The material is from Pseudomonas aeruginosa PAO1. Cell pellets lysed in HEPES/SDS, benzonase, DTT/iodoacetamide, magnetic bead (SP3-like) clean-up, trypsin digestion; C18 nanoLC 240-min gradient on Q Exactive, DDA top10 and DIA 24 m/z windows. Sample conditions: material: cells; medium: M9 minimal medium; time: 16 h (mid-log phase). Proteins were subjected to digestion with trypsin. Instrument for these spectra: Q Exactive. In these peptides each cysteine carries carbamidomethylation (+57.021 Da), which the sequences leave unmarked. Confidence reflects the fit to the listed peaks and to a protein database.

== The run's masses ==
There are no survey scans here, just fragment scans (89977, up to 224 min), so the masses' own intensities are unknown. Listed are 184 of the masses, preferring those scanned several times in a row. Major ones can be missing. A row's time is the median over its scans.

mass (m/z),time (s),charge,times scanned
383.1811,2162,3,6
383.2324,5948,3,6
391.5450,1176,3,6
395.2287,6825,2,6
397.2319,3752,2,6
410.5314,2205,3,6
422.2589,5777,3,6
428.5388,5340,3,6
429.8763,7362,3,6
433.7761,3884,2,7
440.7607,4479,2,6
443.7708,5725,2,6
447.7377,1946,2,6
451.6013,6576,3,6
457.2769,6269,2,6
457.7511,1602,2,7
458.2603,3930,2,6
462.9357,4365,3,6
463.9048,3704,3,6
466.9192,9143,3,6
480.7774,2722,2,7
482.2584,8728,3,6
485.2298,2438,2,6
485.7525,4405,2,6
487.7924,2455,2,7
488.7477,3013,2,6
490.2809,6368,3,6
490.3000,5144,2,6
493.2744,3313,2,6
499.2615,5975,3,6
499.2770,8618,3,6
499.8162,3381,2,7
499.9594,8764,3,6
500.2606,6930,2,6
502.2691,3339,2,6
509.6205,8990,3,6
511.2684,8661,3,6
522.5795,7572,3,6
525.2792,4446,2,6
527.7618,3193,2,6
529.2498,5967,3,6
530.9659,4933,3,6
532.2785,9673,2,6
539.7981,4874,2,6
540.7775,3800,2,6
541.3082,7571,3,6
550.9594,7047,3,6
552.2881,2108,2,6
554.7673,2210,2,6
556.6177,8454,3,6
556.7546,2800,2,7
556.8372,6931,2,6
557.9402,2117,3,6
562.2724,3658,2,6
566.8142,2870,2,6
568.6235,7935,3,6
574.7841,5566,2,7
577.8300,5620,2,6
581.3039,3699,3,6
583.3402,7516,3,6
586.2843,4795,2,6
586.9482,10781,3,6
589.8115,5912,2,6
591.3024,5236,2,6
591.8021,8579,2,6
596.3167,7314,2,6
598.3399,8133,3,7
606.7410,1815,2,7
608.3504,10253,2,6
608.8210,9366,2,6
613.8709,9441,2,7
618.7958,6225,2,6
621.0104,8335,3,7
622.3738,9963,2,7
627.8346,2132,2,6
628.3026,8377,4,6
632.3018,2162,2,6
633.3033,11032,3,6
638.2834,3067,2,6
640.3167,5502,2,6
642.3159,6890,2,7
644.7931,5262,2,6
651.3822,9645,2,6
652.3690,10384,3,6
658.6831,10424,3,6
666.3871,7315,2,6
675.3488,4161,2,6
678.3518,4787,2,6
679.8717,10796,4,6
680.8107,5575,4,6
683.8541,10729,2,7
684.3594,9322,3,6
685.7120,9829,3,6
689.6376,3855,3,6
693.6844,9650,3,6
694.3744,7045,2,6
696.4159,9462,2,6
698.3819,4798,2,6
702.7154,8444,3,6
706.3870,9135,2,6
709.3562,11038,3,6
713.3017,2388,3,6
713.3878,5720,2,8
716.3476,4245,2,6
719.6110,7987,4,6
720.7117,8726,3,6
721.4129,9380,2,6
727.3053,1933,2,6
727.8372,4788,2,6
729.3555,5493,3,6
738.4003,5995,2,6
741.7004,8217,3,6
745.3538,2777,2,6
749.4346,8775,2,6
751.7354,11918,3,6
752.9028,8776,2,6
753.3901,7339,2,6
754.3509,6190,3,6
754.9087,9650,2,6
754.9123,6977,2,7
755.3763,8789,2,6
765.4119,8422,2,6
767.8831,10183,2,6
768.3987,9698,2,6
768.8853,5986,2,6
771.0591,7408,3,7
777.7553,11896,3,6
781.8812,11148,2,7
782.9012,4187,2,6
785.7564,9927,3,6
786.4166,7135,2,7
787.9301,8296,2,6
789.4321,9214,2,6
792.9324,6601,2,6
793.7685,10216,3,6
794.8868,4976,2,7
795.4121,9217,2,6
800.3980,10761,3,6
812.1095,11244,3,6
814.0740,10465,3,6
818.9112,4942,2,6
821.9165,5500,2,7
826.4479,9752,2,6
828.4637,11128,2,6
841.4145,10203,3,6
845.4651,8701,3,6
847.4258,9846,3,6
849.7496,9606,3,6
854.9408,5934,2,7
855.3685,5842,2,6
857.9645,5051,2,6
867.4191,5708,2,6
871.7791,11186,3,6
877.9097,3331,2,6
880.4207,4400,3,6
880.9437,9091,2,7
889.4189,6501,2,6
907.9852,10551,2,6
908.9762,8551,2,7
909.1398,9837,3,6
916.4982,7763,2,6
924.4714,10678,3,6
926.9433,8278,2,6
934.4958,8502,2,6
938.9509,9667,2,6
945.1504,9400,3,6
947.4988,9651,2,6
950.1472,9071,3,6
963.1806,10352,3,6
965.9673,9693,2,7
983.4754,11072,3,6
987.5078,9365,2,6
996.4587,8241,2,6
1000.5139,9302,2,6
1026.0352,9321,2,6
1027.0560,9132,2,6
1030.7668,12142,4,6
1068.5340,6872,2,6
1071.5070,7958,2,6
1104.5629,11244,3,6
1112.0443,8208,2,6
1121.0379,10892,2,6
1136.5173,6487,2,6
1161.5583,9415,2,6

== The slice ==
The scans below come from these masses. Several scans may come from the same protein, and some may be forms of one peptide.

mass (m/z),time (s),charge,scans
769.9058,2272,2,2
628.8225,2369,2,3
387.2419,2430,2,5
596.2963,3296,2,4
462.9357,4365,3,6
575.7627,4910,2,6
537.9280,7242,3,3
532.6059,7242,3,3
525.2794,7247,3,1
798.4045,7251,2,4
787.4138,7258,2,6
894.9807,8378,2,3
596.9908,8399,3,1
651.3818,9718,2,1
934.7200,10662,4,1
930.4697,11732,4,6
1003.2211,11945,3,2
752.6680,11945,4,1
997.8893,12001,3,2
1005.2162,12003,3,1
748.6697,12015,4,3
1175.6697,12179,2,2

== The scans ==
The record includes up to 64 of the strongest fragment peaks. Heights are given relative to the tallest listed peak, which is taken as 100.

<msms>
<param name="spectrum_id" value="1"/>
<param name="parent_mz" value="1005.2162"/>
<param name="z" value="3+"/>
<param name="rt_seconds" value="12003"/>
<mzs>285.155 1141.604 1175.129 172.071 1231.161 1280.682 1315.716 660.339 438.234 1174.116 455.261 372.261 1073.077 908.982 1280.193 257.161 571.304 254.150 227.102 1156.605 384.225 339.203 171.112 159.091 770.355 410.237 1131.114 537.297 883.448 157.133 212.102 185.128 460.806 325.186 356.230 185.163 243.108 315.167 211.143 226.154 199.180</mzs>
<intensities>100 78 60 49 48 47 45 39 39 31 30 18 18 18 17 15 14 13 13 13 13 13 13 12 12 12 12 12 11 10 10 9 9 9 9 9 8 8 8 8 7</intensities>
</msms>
Best candidate: GNLVAVISDGTAILGLGNLGPLASKPVMEGK, carrying a sodium ion in place of a proton (+21.982 Da) at an undetermined site
Match confidence: 40%
Lower-ranked matches: none in contention
Protein: NADP-dependent malic enzyme (PA5046, Q9HUD3), if the peptide is right
Peak identities: y6 660.339 | y8(2+) 438.234 | y24(2+) 1174.116 | y26(2+) 1280.193 | y27(2+) 1315.716 | b2 172.071 | b3 285.155 | b4 384.225 | b5 455.261 | y3-18 315.167 | b6-17 537.297 | a3 257.161 | a4 356.230 | internal-AI-28 157.133 | internal-VA 171.112 | internal-AI 185.128 | internal-PL 211.143 | internal-KP 226.154 | internal-GPLA 339.203

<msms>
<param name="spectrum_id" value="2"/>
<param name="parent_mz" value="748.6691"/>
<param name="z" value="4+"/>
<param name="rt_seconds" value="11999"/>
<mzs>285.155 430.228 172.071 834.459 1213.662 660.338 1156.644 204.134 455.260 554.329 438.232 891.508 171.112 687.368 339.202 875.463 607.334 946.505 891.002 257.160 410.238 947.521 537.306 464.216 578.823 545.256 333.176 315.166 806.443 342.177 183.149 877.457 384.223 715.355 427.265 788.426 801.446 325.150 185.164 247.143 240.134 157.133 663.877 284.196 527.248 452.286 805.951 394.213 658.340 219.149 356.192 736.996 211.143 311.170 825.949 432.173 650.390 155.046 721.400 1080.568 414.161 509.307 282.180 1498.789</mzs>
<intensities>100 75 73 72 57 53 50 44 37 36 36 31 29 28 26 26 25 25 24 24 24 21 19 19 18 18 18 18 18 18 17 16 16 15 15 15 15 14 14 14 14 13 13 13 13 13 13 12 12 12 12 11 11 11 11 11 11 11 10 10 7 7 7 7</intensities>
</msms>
Best candidate: GNLVAVISDGTAILGLGNLGPLASKPVMEGK
Match confidence: 99%
Lower-ranked matches: none in contention
Protein: NADP-dependent malic enzyme (PA5046, Q9HUD3)
Peak identities: y2 204.134 | y3 333.176 | y4 464.216 | y6 660.338 | y7 788.426 | y8 875.463 | y8(2+) 438.232 | y9 946.505 | y11 1156.644 | y11(2+) 578.823 | y12 1213.662 | y12(2+) 607.334 | y13(2+) 663.877 | y16(2+) 805.951 | y17(2+) 834.459 | y18(2+) 891.002 | b2 172.071 | b3 285.155 | b4 384.223 | b5 455.260 | b6 554.329 | y3-18 315.166 | y17-17(2+) 825.949 | b2-17 155.046 | b6-17 537.306 | b7-17 650.390 | b12-18 1080.568 | a3 257.160 | a5 427.265 | internal-VA 171.112 | internal-PL-28 183.149 | internal-PL 211.143 | internal-PLA 282.180 | internal-LVA 284.196 | internal-GPLA 339.202 | internal-GLGN 342.177 | y18(2+) M+1 891.508

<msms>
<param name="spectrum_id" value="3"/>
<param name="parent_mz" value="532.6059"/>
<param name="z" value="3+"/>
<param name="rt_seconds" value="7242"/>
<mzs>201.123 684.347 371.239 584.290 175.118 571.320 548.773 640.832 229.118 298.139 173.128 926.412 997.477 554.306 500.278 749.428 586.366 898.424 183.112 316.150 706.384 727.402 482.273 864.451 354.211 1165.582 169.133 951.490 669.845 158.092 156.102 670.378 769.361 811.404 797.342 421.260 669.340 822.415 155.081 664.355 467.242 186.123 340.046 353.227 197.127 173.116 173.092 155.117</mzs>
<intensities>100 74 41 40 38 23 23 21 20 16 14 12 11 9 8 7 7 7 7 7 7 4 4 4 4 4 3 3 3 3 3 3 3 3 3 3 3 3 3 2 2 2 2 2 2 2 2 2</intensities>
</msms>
Best candidate: none found

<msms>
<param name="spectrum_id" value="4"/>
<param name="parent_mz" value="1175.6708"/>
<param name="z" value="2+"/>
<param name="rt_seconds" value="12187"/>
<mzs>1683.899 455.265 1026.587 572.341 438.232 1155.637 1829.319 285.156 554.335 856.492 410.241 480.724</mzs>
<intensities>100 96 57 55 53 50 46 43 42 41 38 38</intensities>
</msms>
Against scan 2, the neutral mass is about 641.32 Da lighter. Shared peaks include scan 2's b3, b5 and b6. Moved by the same mass: that scan's y12 to 572.341 (y6 here).
Best candidate: GNLVAVISDGTAILGLGNLGPLASK
Match confidence: 90%
Lower-ranked matches: none in contention
Protein: NADP-dependent malic enzyme (PA5046, Q9HUD3)
Peak identities: y6 572.341 | y9 856.492 | y11 1026.587 | y18 1683.899 | b3 285.156 | b5 455.265 | b6 554.335 | b5-17 438.232

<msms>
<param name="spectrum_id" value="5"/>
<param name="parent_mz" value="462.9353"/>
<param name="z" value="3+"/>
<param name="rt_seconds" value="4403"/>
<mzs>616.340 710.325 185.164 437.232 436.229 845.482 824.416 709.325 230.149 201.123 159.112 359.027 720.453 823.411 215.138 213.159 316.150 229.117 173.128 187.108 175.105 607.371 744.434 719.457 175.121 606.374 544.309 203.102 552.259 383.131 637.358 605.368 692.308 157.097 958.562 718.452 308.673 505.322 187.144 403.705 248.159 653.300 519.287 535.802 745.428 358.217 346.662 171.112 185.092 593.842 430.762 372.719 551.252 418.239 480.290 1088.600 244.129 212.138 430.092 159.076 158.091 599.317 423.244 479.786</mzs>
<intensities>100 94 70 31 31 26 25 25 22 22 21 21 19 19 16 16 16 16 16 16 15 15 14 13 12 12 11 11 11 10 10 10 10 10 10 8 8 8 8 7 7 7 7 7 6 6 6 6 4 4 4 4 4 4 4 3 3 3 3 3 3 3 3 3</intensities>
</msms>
Best candidate: LSVELTKPTATAR
Match confidence: 99%
Lower-ranked matches: none in contention
Protein: NADP-dependent malic enzyme (PA5046, Q9HUD3)
Peak identities: y1 175.121 | y4 418.239 | y5 519.287 | y6 616.340 | y6(2+) 308.673 | y7 744.434 | y7(2+) 372.719 | y8 845.482 | y8(2+) 423.244 | y9 958.562 | y9(2+) 479.786 | y10(2+) 544.309 | y11(2+) 593.842 | y12(2+) 637.358 | b2 201.123 | y1-17 158.091 | y6-17 599.317 | a2 173.128 | internal-ATA 244.129 | internal-SVE 316.150 | y9(2+) M+1 480.290

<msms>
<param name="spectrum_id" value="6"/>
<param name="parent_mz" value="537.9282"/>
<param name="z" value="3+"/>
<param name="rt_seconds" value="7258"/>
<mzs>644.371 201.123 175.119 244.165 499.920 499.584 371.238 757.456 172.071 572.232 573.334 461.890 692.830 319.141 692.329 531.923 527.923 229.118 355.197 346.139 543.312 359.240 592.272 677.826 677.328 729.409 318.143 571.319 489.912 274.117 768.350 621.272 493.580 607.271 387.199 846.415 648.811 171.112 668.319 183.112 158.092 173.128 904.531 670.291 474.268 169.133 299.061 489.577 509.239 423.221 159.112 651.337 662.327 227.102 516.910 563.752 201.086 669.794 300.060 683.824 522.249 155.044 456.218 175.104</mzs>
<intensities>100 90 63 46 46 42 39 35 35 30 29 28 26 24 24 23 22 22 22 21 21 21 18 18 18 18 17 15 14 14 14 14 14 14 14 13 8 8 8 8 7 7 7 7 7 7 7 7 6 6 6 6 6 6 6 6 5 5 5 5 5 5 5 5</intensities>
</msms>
Best candidate: unidentified

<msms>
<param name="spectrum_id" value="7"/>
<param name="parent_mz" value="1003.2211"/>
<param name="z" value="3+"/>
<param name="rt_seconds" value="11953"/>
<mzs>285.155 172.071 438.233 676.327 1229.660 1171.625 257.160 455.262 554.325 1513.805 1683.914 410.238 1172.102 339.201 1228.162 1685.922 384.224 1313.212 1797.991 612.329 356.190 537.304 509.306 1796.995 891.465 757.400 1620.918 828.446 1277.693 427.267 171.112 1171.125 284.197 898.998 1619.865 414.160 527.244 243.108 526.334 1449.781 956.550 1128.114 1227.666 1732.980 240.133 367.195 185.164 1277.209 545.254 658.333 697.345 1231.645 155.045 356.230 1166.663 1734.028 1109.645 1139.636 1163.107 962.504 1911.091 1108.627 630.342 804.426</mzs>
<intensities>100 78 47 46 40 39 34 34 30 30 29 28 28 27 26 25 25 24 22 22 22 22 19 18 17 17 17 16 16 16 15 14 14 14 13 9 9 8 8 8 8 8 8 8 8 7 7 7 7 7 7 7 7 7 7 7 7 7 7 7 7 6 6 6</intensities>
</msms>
Against scan 2, this peptide measures about 15.99 Da heavier. Shared peaks include scan 2's b2, b3, b4, b5 and b6. Moved by the same mass: that scan's y6 to 676.327, y7 to 804.426, y8 to 891.465, y9 to 962.504, y12 to 1229.660.
Best candidate: GNLVAVISDGTAILGLGNLGPLASKPVM[Oxidation]EGK
Match confidence: 90%
Lower-ranked matches: none in contention
Protein: NADP-dependent malic enzyme (PA5046, Q9HUD3)
Peak identities: y6 676.327 | y7 804.426 | y8 891.465 | y9 962.504 | y12 1229.660 | y15 1513.805 | y15(2+) 757.400 | y17 1683.914 | y18 1796.995 | y18(2+) 898.998 | y24(2+) 1171.125 | y25(2+) 1227.666 | y26(2+) 1277.209 | b2 172.071 | b3 285.155 | b4 384.224 | b5 455.262 | b6 554.325 | b25(2+) 1166.663 | y6-18 658.333 | b2-17 155.045 | b4-17 367.195 | b5-17 438.233 | b6-17 537.304 | a3 257.160 | a4 356.230 | a5 427.267 | a6 526.334 | internal-VA 171.112 | internal-LVA 284.197 | internal-GPLA 339.201 | y18 M+1 1797.991

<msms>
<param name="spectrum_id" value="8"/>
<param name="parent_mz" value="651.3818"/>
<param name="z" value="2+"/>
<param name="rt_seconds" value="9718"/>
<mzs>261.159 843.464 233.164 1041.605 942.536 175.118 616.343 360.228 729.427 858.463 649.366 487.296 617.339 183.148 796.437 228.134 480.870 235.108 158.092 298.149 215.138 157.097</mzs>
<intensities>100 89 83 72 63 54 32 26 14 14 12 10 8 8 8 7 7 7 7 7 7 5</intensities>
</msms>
Best candidate: IFVVNLEQAIR
Match confidence: 99%
Lower-ranked matches: none in contention
Protein: Nitrogen regulatory protein P-II 2 (glnK, Q9HTR6)
Peak identities: y1 175.118 | y4 487.296 | y5 616.343 | y6 729.427 | y7 843.464 | y8 942.536 | y9 1041.605 | b2 261.159 | b3 360.228 | y1-17 158.092 | a2 233.164 | internal-NL 228.134

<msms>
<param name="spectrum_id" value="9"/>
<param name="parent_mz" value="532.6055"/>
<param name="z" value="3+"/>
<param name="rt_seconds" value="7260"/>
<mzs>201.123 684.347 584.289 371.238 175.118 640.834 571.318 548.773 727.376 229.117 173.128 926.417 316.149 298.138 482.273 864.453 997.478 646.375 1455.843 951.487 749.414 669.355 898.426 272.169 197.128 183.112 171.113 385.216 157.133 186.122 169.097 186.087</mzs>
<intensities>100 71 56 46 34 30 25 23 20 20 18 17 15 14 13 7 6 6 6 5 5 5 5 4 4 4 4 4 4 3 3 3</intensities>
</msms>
Best candidate: unassigned

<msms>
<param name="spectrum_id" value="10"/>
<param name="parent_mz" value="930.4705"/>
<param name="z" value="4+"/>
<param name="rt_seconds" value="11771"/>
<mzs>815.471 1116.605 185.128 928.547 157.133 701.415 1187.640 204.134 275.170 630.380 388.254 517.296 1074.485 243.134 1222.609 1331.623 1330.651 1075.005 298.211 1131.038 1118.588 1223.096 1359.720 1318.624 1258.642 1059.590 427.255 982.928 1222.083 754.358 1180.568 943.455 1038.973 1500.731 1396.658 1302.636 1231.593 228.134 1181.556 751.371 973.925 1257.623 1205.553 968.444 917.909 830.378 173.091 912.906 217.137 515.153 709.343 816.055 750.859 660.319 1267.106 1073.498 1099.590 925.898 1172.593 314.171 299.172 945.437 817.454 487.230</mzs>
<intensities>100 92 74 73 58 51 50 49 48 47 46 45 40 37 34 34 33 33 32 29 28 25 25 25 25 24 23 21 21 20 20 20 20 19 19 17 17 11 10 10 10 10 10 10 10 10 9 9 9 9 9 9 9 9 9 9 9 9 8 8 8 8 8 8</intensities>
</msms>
Best candidate: ALIEQCDIPVFHDDQHGTAIVTAAGMLNALELAGK
Match confidence: 99%
Lower-ranked matches: none in contention
Protein: NADP-dependent malic enzyme (PA5046, Q9HUD3)
Peak identities: y2 204.134 | y3 275.170 | y4 388.254 | y5 517.296 | y6 630.380 | y7 701.415 | y8 815.471 | y9 928.547 | y10 1059.590 | y11 1116.605 | y12 1187.640 | y14 1359.720 | b2 185.128 | b3 298.211 | b4 427.255 | b7 830.378 | b8 943.455 | b18(2+) 1038.973 | b19(2+) 1074.485 | b20(2+) 1131.038 | b20(3+) 754.358 | b21(2+) 1180.568 | b25(2+) 1330.651 | y11-17 1099.590 | b22-18(2+) 1222.083 | b28-18(2+) 1500.731 | a2 157.133 | internal-TA 173.091 | internal-LN 228.134 | internal-IE 243.134 | internal-LNA 299.172 | internal-ALE 314.171

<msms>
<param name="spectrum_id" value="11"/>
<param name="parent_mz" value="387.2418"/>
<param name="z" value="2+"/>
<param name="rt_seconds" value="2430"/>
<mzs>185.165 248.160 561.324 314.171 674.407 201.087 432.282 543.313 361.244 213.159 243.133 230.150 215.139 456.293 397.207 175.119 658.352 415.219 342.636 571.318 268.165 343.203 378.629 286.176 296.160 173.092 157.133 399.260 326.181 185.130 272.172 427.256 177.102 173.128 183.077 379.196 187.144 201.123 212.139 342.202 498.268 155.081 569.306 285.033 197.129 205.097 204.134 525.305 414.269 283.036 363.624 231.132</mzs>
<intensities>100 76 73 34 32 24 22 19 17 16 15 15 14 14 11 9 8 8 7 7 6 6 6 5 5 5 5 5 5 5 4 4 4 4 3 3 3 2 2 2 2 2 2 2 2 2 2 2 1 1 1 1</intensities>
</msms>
Best candidate: VIEAITK
Match confidence: 99%
Lower-ranked matches: none in contention
Protein: Nitrogen regulatory protein P-II 2 (glnK, Q9HTR6)
Peak identities: y2 248.160 | y3 361.244 | y4 432.282 | y5 561.324 | y6 674.407 | b2 213.159 | b3 342.202 | y2-18 230.150 | y2-17 231.132 | y4-18 414.269 | y5-18 543.313 | a2 185.165 | internal-EA-28 173.092 | internal-EA-18 183.077 | internal-IT-28 187.144 | internal-IT-18 197.129 | internal-EA 201.087 | internal-IT 215.139 | internal-IE 243.133 | internal-AIT-18 268.165 | internal-AIT 286.176 | internal-IEA-18 296.160 | internal-IEA 314.171 | internal-EAIT 415.219 | internal-IEAI 427.256

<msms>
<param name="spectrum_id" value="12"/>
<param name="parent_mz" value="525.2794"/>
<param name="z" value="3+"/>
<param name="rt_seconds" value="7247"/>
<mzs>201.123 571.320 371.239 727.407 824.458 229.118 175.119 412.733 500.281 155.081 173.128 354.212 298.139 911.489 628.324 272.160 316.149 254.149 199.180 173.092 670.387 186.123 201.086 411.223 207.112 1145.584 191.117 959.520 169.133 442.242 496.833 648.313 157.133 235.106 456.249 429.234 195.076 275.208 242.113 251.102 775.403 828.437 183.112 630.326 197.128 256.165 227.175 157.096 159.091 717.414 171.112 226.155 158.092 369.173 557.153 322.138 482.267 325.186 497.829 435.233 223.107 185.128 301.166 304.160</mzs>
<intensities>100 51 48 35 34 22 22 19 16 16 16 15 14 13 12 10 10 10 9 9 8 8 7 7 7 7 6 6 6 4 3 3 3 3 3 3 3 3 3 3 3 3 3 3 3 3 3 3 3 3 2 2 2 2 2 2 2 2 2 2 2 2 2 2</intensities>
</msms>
Best candidate: DLSLAYSPGVAEPVR
Match confidence: 99%
Lower-ranked matches: none in contention
Protein: NADP-dependent malic enzyme (PA5046, Q9HUD3)
Peak identities: y1 175.119 | y3 371.239 | y3(2+) 186.123 | y5 571.320 | y6 670.387 | y7 727.407 | y8 824.458 | y8(2+) 412.733 | y9 911.489 | y9(2+) 456.249 | y11 1145.584 | b2 229.118 | b3 316.149 | b4 429.234 | y1-17 158.092 | y3-17 354.212 | b3-18 298.139 | b4-18 411.223 | a2 201.123 | internal-PG 155.081 | internal-GV 157.096 | internal-LA-28 157.133 | internal-PV-28 169.133 | internal-VA 171.112 | internal-AE-28 173.092 | internal-LA 185.128 | internal-PV 197.128 | internal-AE 201.086 | internal-AY-28 207.112 | internal-YS-28 223.107 | internal-AY 235.106 | internal-SPG 242.113 | internal-YS 251.102 | internal-PGV 254.149 | internal-SLA 272.160 | internal-AYS 322.138 | internal-PGVA 325.186

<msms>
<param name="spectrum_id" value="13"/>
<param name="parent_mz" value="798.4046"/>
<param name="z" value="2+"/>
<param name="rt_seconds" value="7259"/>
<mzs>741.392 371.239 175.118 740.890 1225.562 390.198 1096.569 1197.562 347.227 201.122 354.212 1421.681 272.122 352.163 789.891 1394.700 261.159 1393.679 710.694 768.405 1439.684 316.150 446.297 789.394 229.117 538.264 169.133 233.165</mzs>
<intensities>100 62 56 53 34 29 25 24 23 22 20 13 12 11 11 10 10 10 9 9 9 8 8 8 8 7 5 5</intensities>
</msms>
Best candidate: none found

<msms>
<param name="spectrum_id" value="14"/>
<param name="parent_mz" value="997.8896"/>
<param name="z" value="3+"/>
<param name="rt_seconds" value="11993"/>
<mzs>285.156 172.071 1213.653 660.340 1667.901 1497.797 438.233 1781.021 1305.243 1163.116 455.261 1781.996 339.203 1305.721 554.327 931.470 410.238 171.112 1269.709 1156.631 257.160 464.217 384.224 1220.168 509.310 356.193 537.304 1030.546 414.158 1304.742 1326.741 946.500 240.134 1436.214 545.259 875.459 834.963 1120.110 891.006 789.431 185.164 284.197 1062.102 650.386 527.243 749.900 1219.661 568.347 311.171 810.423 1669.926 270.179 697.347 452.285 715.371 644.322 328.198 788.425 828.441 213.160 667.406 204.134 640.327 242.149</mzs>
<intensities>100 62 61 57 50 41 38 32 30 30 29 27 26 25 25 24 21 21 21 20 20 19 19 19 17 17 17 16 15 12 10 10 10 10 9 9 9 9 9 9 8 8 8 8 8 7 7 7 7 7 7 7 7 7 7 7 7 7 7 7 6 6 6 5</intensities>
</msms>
The same neutral mass as scan 2, at another charge and at about the same time. Shared peaks include that scan's y6, y7, y8, y8(2+), y9, y11, y12 and y18(2+).
Best candidate: GNLVAVISDGTAILGLGNLGPLASKPVMEGK
Match confidence: 99%
Lower-ranked matches: none in contention
Protein: NADP-dependent malic enzyme (PA5046, Q9HUD3)
Peak identities: y2 204.134 | y4 464.217 | y6 660.340 | y7 788.425 | y8 875.459 | y8(2+) 438.233 | y9 946.500 | y11 1156.631 | y12 1213.653 | y13 1326.741 | y15 1497.797 | y17 1667.901 | y18 1781.021 | y18(2+) 891.006 | y22(2+) 1062.102 | y24(2+) 1163.116 | y25(2+) 1219.661 | y27(2+) 1304.742 | b2 172.071 | b3 285.156 | b4 384.224 | b5 455.261 | b6 554.327 | b7 667.406 | b6-17 537.304 | b7-17 650.386 | a3 257.160 | internal-VA 171.112 | internal-LV-28 185.164 | internal-LV 213.160 | internal-VAV 270.179 | internal-LVA 284.197 | internal-GPLA 339.203 | y25(2+) M+1 1220.168 | y27(2+) M+1 1305.243

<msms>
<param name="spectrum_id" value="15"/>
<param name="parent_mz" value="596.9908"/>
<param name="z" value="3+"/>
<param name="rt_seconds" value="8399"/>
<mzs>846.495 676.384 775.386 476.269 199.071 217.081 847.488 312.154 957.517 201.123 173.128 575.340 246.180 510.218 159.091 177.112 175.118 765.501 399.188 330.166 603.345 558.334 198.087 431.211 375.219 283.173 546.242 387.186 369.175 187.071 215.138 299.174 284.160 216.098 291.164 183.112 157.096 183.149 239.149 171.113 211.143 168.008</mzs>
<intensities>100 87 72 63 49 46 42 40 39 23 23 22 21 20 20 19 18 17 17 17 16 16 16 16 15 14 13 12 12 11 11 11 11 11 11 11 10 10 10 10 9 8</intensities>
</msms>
Best candidate: ESLSEIGVQGITVTEVK
Match confidence: 99%
Lower-ranked matches: none in contention
Protein: Nitrogen regulatory protein P-II 2 (glnK, Q9HTR6)
Peak identities: y2 246.180 | y3 375.219 | y4 476.269 | y5 575.340 | y6 676.384 | y8 846.495 | b2 217.081 | b3 330.166 | b5 546.242 | y9-17 957.517 | b2-18 199.071 | b3-18 312.154 | b4-18 399.188 | internal-GV 157.096 | internal-IG 171.113 | internal-SL-28 173.128 | internal-SL-18 183.112 | internal-SL 201.123 | internal-IT 215.138 | internal-SEIG 387.186 | internal-TVTE 431.211

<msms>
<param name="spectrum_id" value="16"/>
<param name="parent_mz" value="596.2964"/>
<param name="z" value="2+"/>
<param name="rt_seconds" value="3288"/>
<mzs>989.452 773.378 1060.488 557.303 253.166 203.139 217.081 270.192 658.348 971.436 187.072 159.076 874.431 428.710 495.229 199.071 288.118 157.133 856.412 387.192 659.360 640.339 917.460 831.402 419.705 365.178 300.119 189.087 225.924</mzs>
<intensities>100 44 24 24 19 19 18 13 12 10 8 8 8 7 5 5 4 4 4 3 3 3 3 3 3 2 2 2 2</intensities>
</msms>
Best candidate: IRTGETDTDAI
Match confidence: 99%
Lower-ranked matches: none in contention
Protein: Nitrogen regulatory protein P-II 2 (glnK, Q9HTR6)
Peak identities: y2 203.139 | b2 270.192 | b5 557.303 | b6 658.348 | b7 773.378 | b7(2+) 387.192 | b8 874.431 | b9 989.452 | b9(2+) 495.229 | b10 1060.488 | b2-17 253.166 | b6-18 640.339 | b8-18 856.412 | b8-18(2+) 428.710 | b9-18 971.436 | internal-TG 159.076 | internal-GE 187.072 | internal-TD-28 189.087 | internal-TD-18 199.071 | internal-TD 217.081 | internal-TGE 288.118

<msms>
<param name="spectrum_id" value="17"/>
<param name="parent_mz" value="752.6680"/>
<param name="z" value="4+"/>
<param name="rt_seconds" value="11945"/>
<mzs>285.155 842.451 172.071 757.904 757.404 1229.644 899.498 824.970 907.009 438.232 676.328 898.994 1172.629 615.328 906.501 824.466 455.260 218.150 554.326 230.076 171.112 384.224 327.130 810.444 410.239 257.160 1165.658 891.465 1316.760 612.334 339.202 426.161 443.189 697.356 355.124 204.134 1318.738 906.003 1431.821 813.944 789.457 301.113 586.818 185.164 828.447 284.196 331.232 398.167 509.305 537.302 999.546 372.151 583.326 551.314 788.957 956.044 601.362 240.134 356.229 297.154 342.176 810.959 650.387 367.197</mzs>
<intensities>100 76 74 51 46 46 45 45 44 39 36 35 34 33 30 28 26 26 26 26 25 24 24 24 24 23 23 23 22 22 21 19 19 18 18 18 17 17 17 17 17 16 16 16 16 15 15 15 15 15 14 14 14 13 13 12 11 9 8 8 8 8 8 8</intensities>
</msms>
Same neutral mass as scan 7, in a different charge state and at about the same time. Recurring here: that scan's b4, b5, b6, y6, y8, y12, y15(2+) and y18(2+).
Best candidate: GNLVAVISDGTAILGLGNLGPLASKPVM[Oxidation]EGK
Match confidence: 90%
Lower-ranked matches: none in contention
Protein: NADP-dependent malic enzyme (PA5046, Q9HUD3)
Peak identities: y2 204.134 | y6 676.328 | y8 891.465 | y11 1172.629 | y11(2+) 586.818 | y12 1229.644 | y12(2+) 615.328 | y15(2+) 757.404 | y16(2+) 813.944 | y17(2+) 842.451 | y18(2+) 898.994 | b2 172.071 | b3 285.155 | b4 384.224 | b5 455.260 | b6 554.326 | y6-64 612.334 | y12-64 1165.658 | y12-64(2+) 583.326 | b4-17 367.197 | b5-17 438.232 | b6-17 537.302 | b7-17 650.387 | a3 257.160 | a4 356.229 | internal-VA 171.112 | internal-LVA 284.196 | internal-GPLA 339.202 | internal-GLGN 342.176 | y15(2+) M+1 757.904 | y18(2+) M+1 899.498
Likely also present: AADNAYAFIDYLLRPEVIAK/3 at m/z 751.74, with y2 218.150 | y3 331.232 | b4 372.151 | b5 443.189 | y11 1316.760

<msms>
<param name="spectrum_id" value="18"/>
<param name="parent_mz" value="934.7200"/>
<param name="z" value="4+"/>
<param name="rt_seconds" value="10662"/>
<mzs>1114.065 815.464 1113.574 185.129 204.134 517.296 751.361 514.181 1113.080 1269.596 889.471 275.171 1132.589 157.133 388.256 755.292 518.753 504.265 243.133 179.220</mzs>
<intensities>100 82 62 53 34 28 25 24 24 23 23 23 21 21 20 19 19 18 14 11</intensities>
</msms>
Best candidate: ALIEQCDIPVFHDDQHGTAIVTAAGM[Oxidation]LNALELAGK via the M+1 peak
Match confidence: 60%
Lower-ranked matches: none in contention
Protein: NADP-dependent malic enzyme (PA5046, Q9HUD3), if the peptide is right
Peak identities: y2 204.134 | y3 275.171 | y4 388.256 | y5 517.296 | y8 815.464 | y11 1132.589 | b2 185.129 | a2 157.133 | internal-IE 243.133

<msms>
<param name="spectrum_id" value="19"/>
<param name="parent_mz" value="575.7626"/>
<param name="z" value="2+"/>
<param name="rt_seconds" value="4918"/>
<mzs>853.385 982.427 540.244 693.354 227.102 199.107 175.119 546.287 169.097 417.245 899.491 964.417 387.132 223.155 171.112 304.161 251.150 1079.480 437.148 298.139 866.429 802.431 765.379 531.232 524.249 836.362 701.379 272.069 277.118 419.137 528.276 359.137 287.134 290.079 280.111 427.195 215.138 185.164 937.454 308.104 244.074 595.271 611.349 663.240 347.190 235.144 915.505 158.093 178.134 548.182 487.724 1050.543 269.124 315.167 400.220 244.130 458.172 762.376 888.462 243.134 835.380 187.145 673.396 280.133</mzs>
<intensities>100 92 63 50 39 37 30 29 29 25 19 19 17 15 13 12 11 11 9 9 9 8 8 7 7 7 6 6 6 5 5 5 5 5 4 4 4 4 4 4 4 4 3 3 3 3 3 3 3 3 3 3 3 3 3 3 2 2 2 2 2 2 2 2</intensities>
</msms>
Best candidate: APECFEIER
Match confidence: 99%
Lower-ranked matches: none in contention
Protein: NADP-dependent malic enzyme (PA5046, Q9HUD3)
Peak identities: y1 175.119 | y2 304.161 | y3 417.245 | y4 546.287 | y5 693.354 | y6 853.385 | y6(2+) 427.195 | y7 982.427 | y8 1079.480 | y8(2+) 540.244 | b2 169.097 | b3 298.139 | b4 458.172 | y1-17 158.093 | y2-17 287.134 | y3-17 400.220 | y4-18 528.276 | y6-18 835.380 | y6-17 836.362 | y7-18 964.417 | internal-PE-28 199.107 | internal-EI-28 215.138 | internal-PE 227.102 | internal-EI 243.134 | internal-EC-18 272.069 | internal-FE 277.118 | internal-CF-28 280.111 | internal-EC 290.079 | internal-CF 308.104 | internal-PEC 387.132 | internal-ECF-18 419.137 | internal-ECF 437.148 | internal-PECFE 663.240
Likely also present: VALTGLTM[Oxidation]AEK/2 at m/z 575.31, with b2 171.112 | y3 347.190 | y5 595.271 | y7 765.379 | y8 866.429 | y10 1050.543

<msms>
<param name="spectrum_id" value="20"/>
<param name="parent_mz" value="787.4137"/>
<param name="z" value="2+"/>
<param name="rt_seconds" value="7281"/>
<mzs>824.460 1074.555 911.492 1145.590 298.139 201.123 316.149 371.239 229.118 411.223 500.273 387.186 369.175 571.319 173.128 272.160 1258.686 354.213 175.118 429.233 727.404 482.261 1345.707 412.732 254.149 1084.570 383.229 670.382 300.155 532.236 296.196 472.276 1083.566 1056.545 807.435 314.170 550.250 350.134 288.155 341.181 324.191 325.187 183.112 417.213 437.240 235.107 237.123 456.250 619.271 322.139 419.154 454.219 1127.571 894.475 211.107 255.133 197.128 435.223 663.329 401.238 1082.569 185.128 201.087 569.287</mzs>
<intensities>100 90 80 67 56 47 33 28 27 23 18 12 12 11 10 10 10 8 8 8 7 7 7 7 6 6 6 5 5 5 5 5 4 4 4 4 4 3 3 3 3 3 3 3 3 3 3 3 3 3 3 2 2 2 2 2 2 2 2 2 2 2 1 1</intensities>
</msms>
The same neutral mass as scan 12, at another charge. Recurring here: scan 12's y5, y6, y7, y8, y8(2+), y9, y9(2+) and y11.
Best candidate: DLSLAYSPGVAEPVR
Match confidence: 99%
Lower-ranked matches: none in contention
Protein: NADP-dependent malic enzyme (PA5046, Q9HUD3)
Peak identities: y1 175.118 | y3 371.239 | y5 571.319 | y6 670.382 | y7 727.404 | y8 824.460 | y8(2+) 412.732 | y9 911.492 | y9(2+) 456.250 | y11 1145.590 | y12 1258.686 | y13 1345.707 | b2 229.118 | b3 316.149 | b4 429.233 | b5 500.273 | b6 663.329 | y3-17 354.213 | y8-17 807.435 | y11-18 1127.571 | b2-18 211.107 | b3-18 298.139 | b4-18 411.223 | b5-18 482.261 | a2 201.123 | a3 288.155 | a4 401.238 | a5 472.276 | internal-LA 185.128 | internal-PV 197.128 | internal-AE 201.087 | internal-AY 235.107 | internal-PGV 254.149 | internal-SLA 272.160 | internal-VAE 300.155 | internal-AYS 322.139 | internal-PGVA 325.187 | internal-SPGV 341.181 | internal-SLAY 435.223

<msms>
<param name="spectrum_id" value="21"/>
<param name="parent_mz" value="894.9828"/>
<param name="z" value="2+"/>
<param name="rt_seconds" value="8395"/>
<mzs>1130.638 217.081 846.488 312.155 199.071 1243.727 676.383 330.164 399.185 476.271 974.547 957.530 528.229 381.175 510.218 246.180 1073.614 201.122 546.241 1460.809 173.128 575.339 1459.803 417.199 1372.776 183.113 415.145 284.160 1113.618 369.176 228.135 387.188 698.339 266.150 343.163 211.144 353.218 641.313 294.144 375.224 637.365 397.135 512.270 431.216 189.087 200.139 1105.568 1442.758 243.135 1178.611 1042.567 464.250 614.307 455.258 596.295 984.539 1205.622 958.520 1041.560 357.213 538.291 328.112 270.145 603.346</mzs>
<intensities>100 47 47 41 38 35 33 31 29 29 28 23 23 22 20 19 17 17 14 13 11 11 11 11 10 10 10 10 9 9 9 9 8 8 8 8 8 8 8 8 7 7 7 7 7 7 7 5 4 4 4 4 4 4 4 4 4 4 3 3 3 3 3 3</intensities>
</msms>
The same neutral mass as scan 15, at another charge and at about the same time. Shared peaks include scan 15's b3, b5, y2, y3, y4, y5, y6 and y8.
Best candidate: ESLSEIGVQGITVTEVK
Match confidence: 99%
Lower-ranked matches: none in contention
Protein: Nitrogen regulatory protein P-II 2 (glnK, Q9HTR6)
Peak identities: y2 246.180 | y3 375.224 | y4 476.271 | y5 575.339 | y6 676.383 | y8 846.488 | y9 974.547 | y10 1073.614 | y11 1130.638 | y12 1243.727 | y13 1372.776 | y14 1459.803 | b2 217.081 | b3 330.164 | b4 417.199 | b5 546.241 | y3-18 357.213 | y9-17 957.530 | y11-17 1113.618 | y14-17 1442.758 | b2-18 199.071 | b3-18 312.155 | b4-18 399.185 | b5-18 528.229 | b6-18 641.313 | b7-18 698.339 | a2 189.087 | internal-SL-28 173.128 | internal-SL-18 183.113 | internal-VQ-28 200.139 | internal-SL 201.122 | internal-VQ 228.135 | internal-EI 243.135 | internal-SEIG 387.188 | internal-TVTE 431.216 | y14 M+1 1460.809

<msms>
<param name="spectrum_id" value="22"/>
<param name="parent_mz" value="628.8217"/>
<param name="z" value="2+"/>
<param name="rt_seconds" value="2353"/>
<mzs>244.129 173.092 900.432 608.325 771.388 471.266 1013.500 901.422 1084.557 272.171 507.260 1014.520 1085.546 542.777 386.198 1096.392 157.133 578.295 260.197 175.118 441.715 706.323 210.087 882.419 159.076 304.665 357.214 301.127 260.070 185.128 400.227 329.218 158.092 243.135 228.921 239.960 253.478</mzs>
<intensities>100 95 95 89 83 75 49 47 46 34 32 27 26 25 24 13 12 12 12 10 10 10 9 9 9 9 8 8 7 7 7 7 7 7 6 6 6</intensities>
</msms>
Best candidate: TAALEYHAQPR
Match confidence: 99%
Lower-ranked matches: none in contention
Protein: NADP-dependent malic enzyme (PA5046, Q9HUD3)
Peak identities: y1 175.118 | y2 272.171 | y3 400.227 | y4 471.266 | y5 608.325 | y5(2+) 304.665 | y6 771.388 | y6(2+) 386.198 | y7 900.432 | y8(2+) 507.260 | y9 1084.557 | y9(2+) 542.777 | y10(2+) 578.295 | b2 173.092 | b3 244.129 | b4 357.214 | y1-17 158.092 | y7-18 882.419 | y7-18(2+) 441.715 | a4 329.218 | internal-AL-28 157.133 | internal-AL 185.128 | internal-LE 243.135 | internal-YH 301.127

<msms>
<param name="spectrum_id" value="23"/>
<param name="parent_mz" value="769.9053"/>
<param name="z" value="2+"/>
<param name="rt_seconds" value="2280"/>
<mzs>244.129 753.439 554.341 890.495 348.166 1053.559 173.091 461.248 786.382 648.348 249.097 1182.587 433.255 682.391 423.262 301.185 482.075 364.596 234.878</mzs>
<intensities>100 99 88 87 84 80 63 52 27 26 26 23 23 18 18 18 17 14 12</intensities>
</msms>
Relative to scan 22, the neutral mass is about 282.17 Da heavier. Recurring here: that scan's b2 and b3. Shifted by that mass: scan 22's y2 to 554.341 (y5 here), y3 to 682.391 (y6 here), y4 to 753.439 (y7 here), y5 to 890.495 (y8 here), y6 to 1053.559 (y9 here).
Best candidate: TAALEYHAQPRPGK
Match confidence: 99%
Lower-ranked matches: none in contention
Protein: NADP-dependent malic enzyme (PA5046, Q9HUD3)
Peak identities: y3 301.185 | y5 554.341 | y6 682.391 | y7 753.439 | y8 890.495 | y9 1053.559 | y10 1182.587 | y11(2+) 648.348 | b2 173.091 | b3 244.129 | b7 786.382

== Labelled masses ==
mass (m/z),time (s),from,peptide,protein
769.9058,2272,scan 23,TAALEYHAQPRPGK,NADP-dependent malic enzyme (Q9HUD3)
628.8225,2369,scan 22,TAALEYHAQPR,NADP-dependent malic enzyme (Q9HUD3)
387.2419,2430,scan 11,VIEAITK,glnK
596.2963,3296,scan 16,IRTGETDTDAI,glnK
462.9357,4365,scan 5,LSVELTKPTATAR,NADP-dependent malic enzyme (Q9HUD3)
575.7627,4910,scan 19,APECFEIER,NADP-dependent malic enzyme (Q9HUD3)
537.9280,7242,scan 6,unknown,-
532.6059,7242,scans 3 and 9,unknown,-
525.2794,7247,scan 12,DLSLAYSPGVAEPVR,NADP-dependent malic enzyme (Q9HUD3)
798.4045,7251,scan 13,unknown,-
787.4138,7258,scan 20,DLSLAYSPGVAEPVR,NADP-dependent malic enzyme (Q9HUD3)
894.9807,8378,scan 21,ESLSEIGVQGITVTEVK,glnK
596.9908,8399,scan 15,ESLSEIGVQGITVTEVK,glnK
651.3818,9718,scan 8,IFVVNLEQAIR,glnK
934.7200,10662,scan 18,ALIEQCDIPVFHDDQHGTAIVTAAGM[Oxidation]LNALELAGK via the M+1 peak (uncertain),"NADP-dependent malic enzyme (Q9HUD3), if the peptide is right"
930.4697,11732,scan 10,ALIEQCDIPVFHDDQHGTAIVTAAGMLNALELAGK,NADP-dependent malic enzyme (Q9HUD3)
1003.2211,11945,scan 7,GNLVAVISDGTAILGLGNLGPLASKPVM[Oxidation]EGK,NADP-dependent malic enzyme (Q9HUD3)
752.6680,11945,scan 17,GNLVAVISDGTAILGLGNLGPLASKPVM[Oxidation]EGK,NADP-dependent malic enzyme (Q9HUD3)
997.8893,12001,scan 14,GNLVAVISDGTAILGLGNLGPLASKPVMEGK,NADP-dependent malic enzyme (Q9HUD3)
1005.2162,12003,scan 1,"GNLVAVISDGTAILGLGNLGPLASKPVMEGK plus a sodium ion in place of a proton (+21.982 Da), site not determined (only a guess)","NADP-dependent malic enzyme (Q9HUD3), if the peptide is right"
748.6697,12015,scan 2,GNLVAVISDGTAILGLGNLGPLASKPVMEGK,NADP-dependent malic enzyme (Q9HUD3)
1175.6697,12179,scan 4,GNLVAVISDGTAILGLGNLGPLASK,NADP-dependent malic enzyme (Q9HUD3)

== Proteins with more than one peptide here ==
- Scans 2, 4, 5, 7, 10, 12, 14, 17, 19, 20, 22 and 23: 8 peptides of NADP-dependent malic enzyme (PA5046, Q9HUD3). These scans cover residues 6-47, 63-93 and 139-182 of its 422 residues. Scans 1 and 18 may belong here too.
- Scans 8, 11, 15, 16 and 21: 4 peptides of Nitrogen regulatory protein P-II 2 (glnK, Q9HTR6). These scans cover residues 18-34, 73-79 and 91-112 of its 112 residues.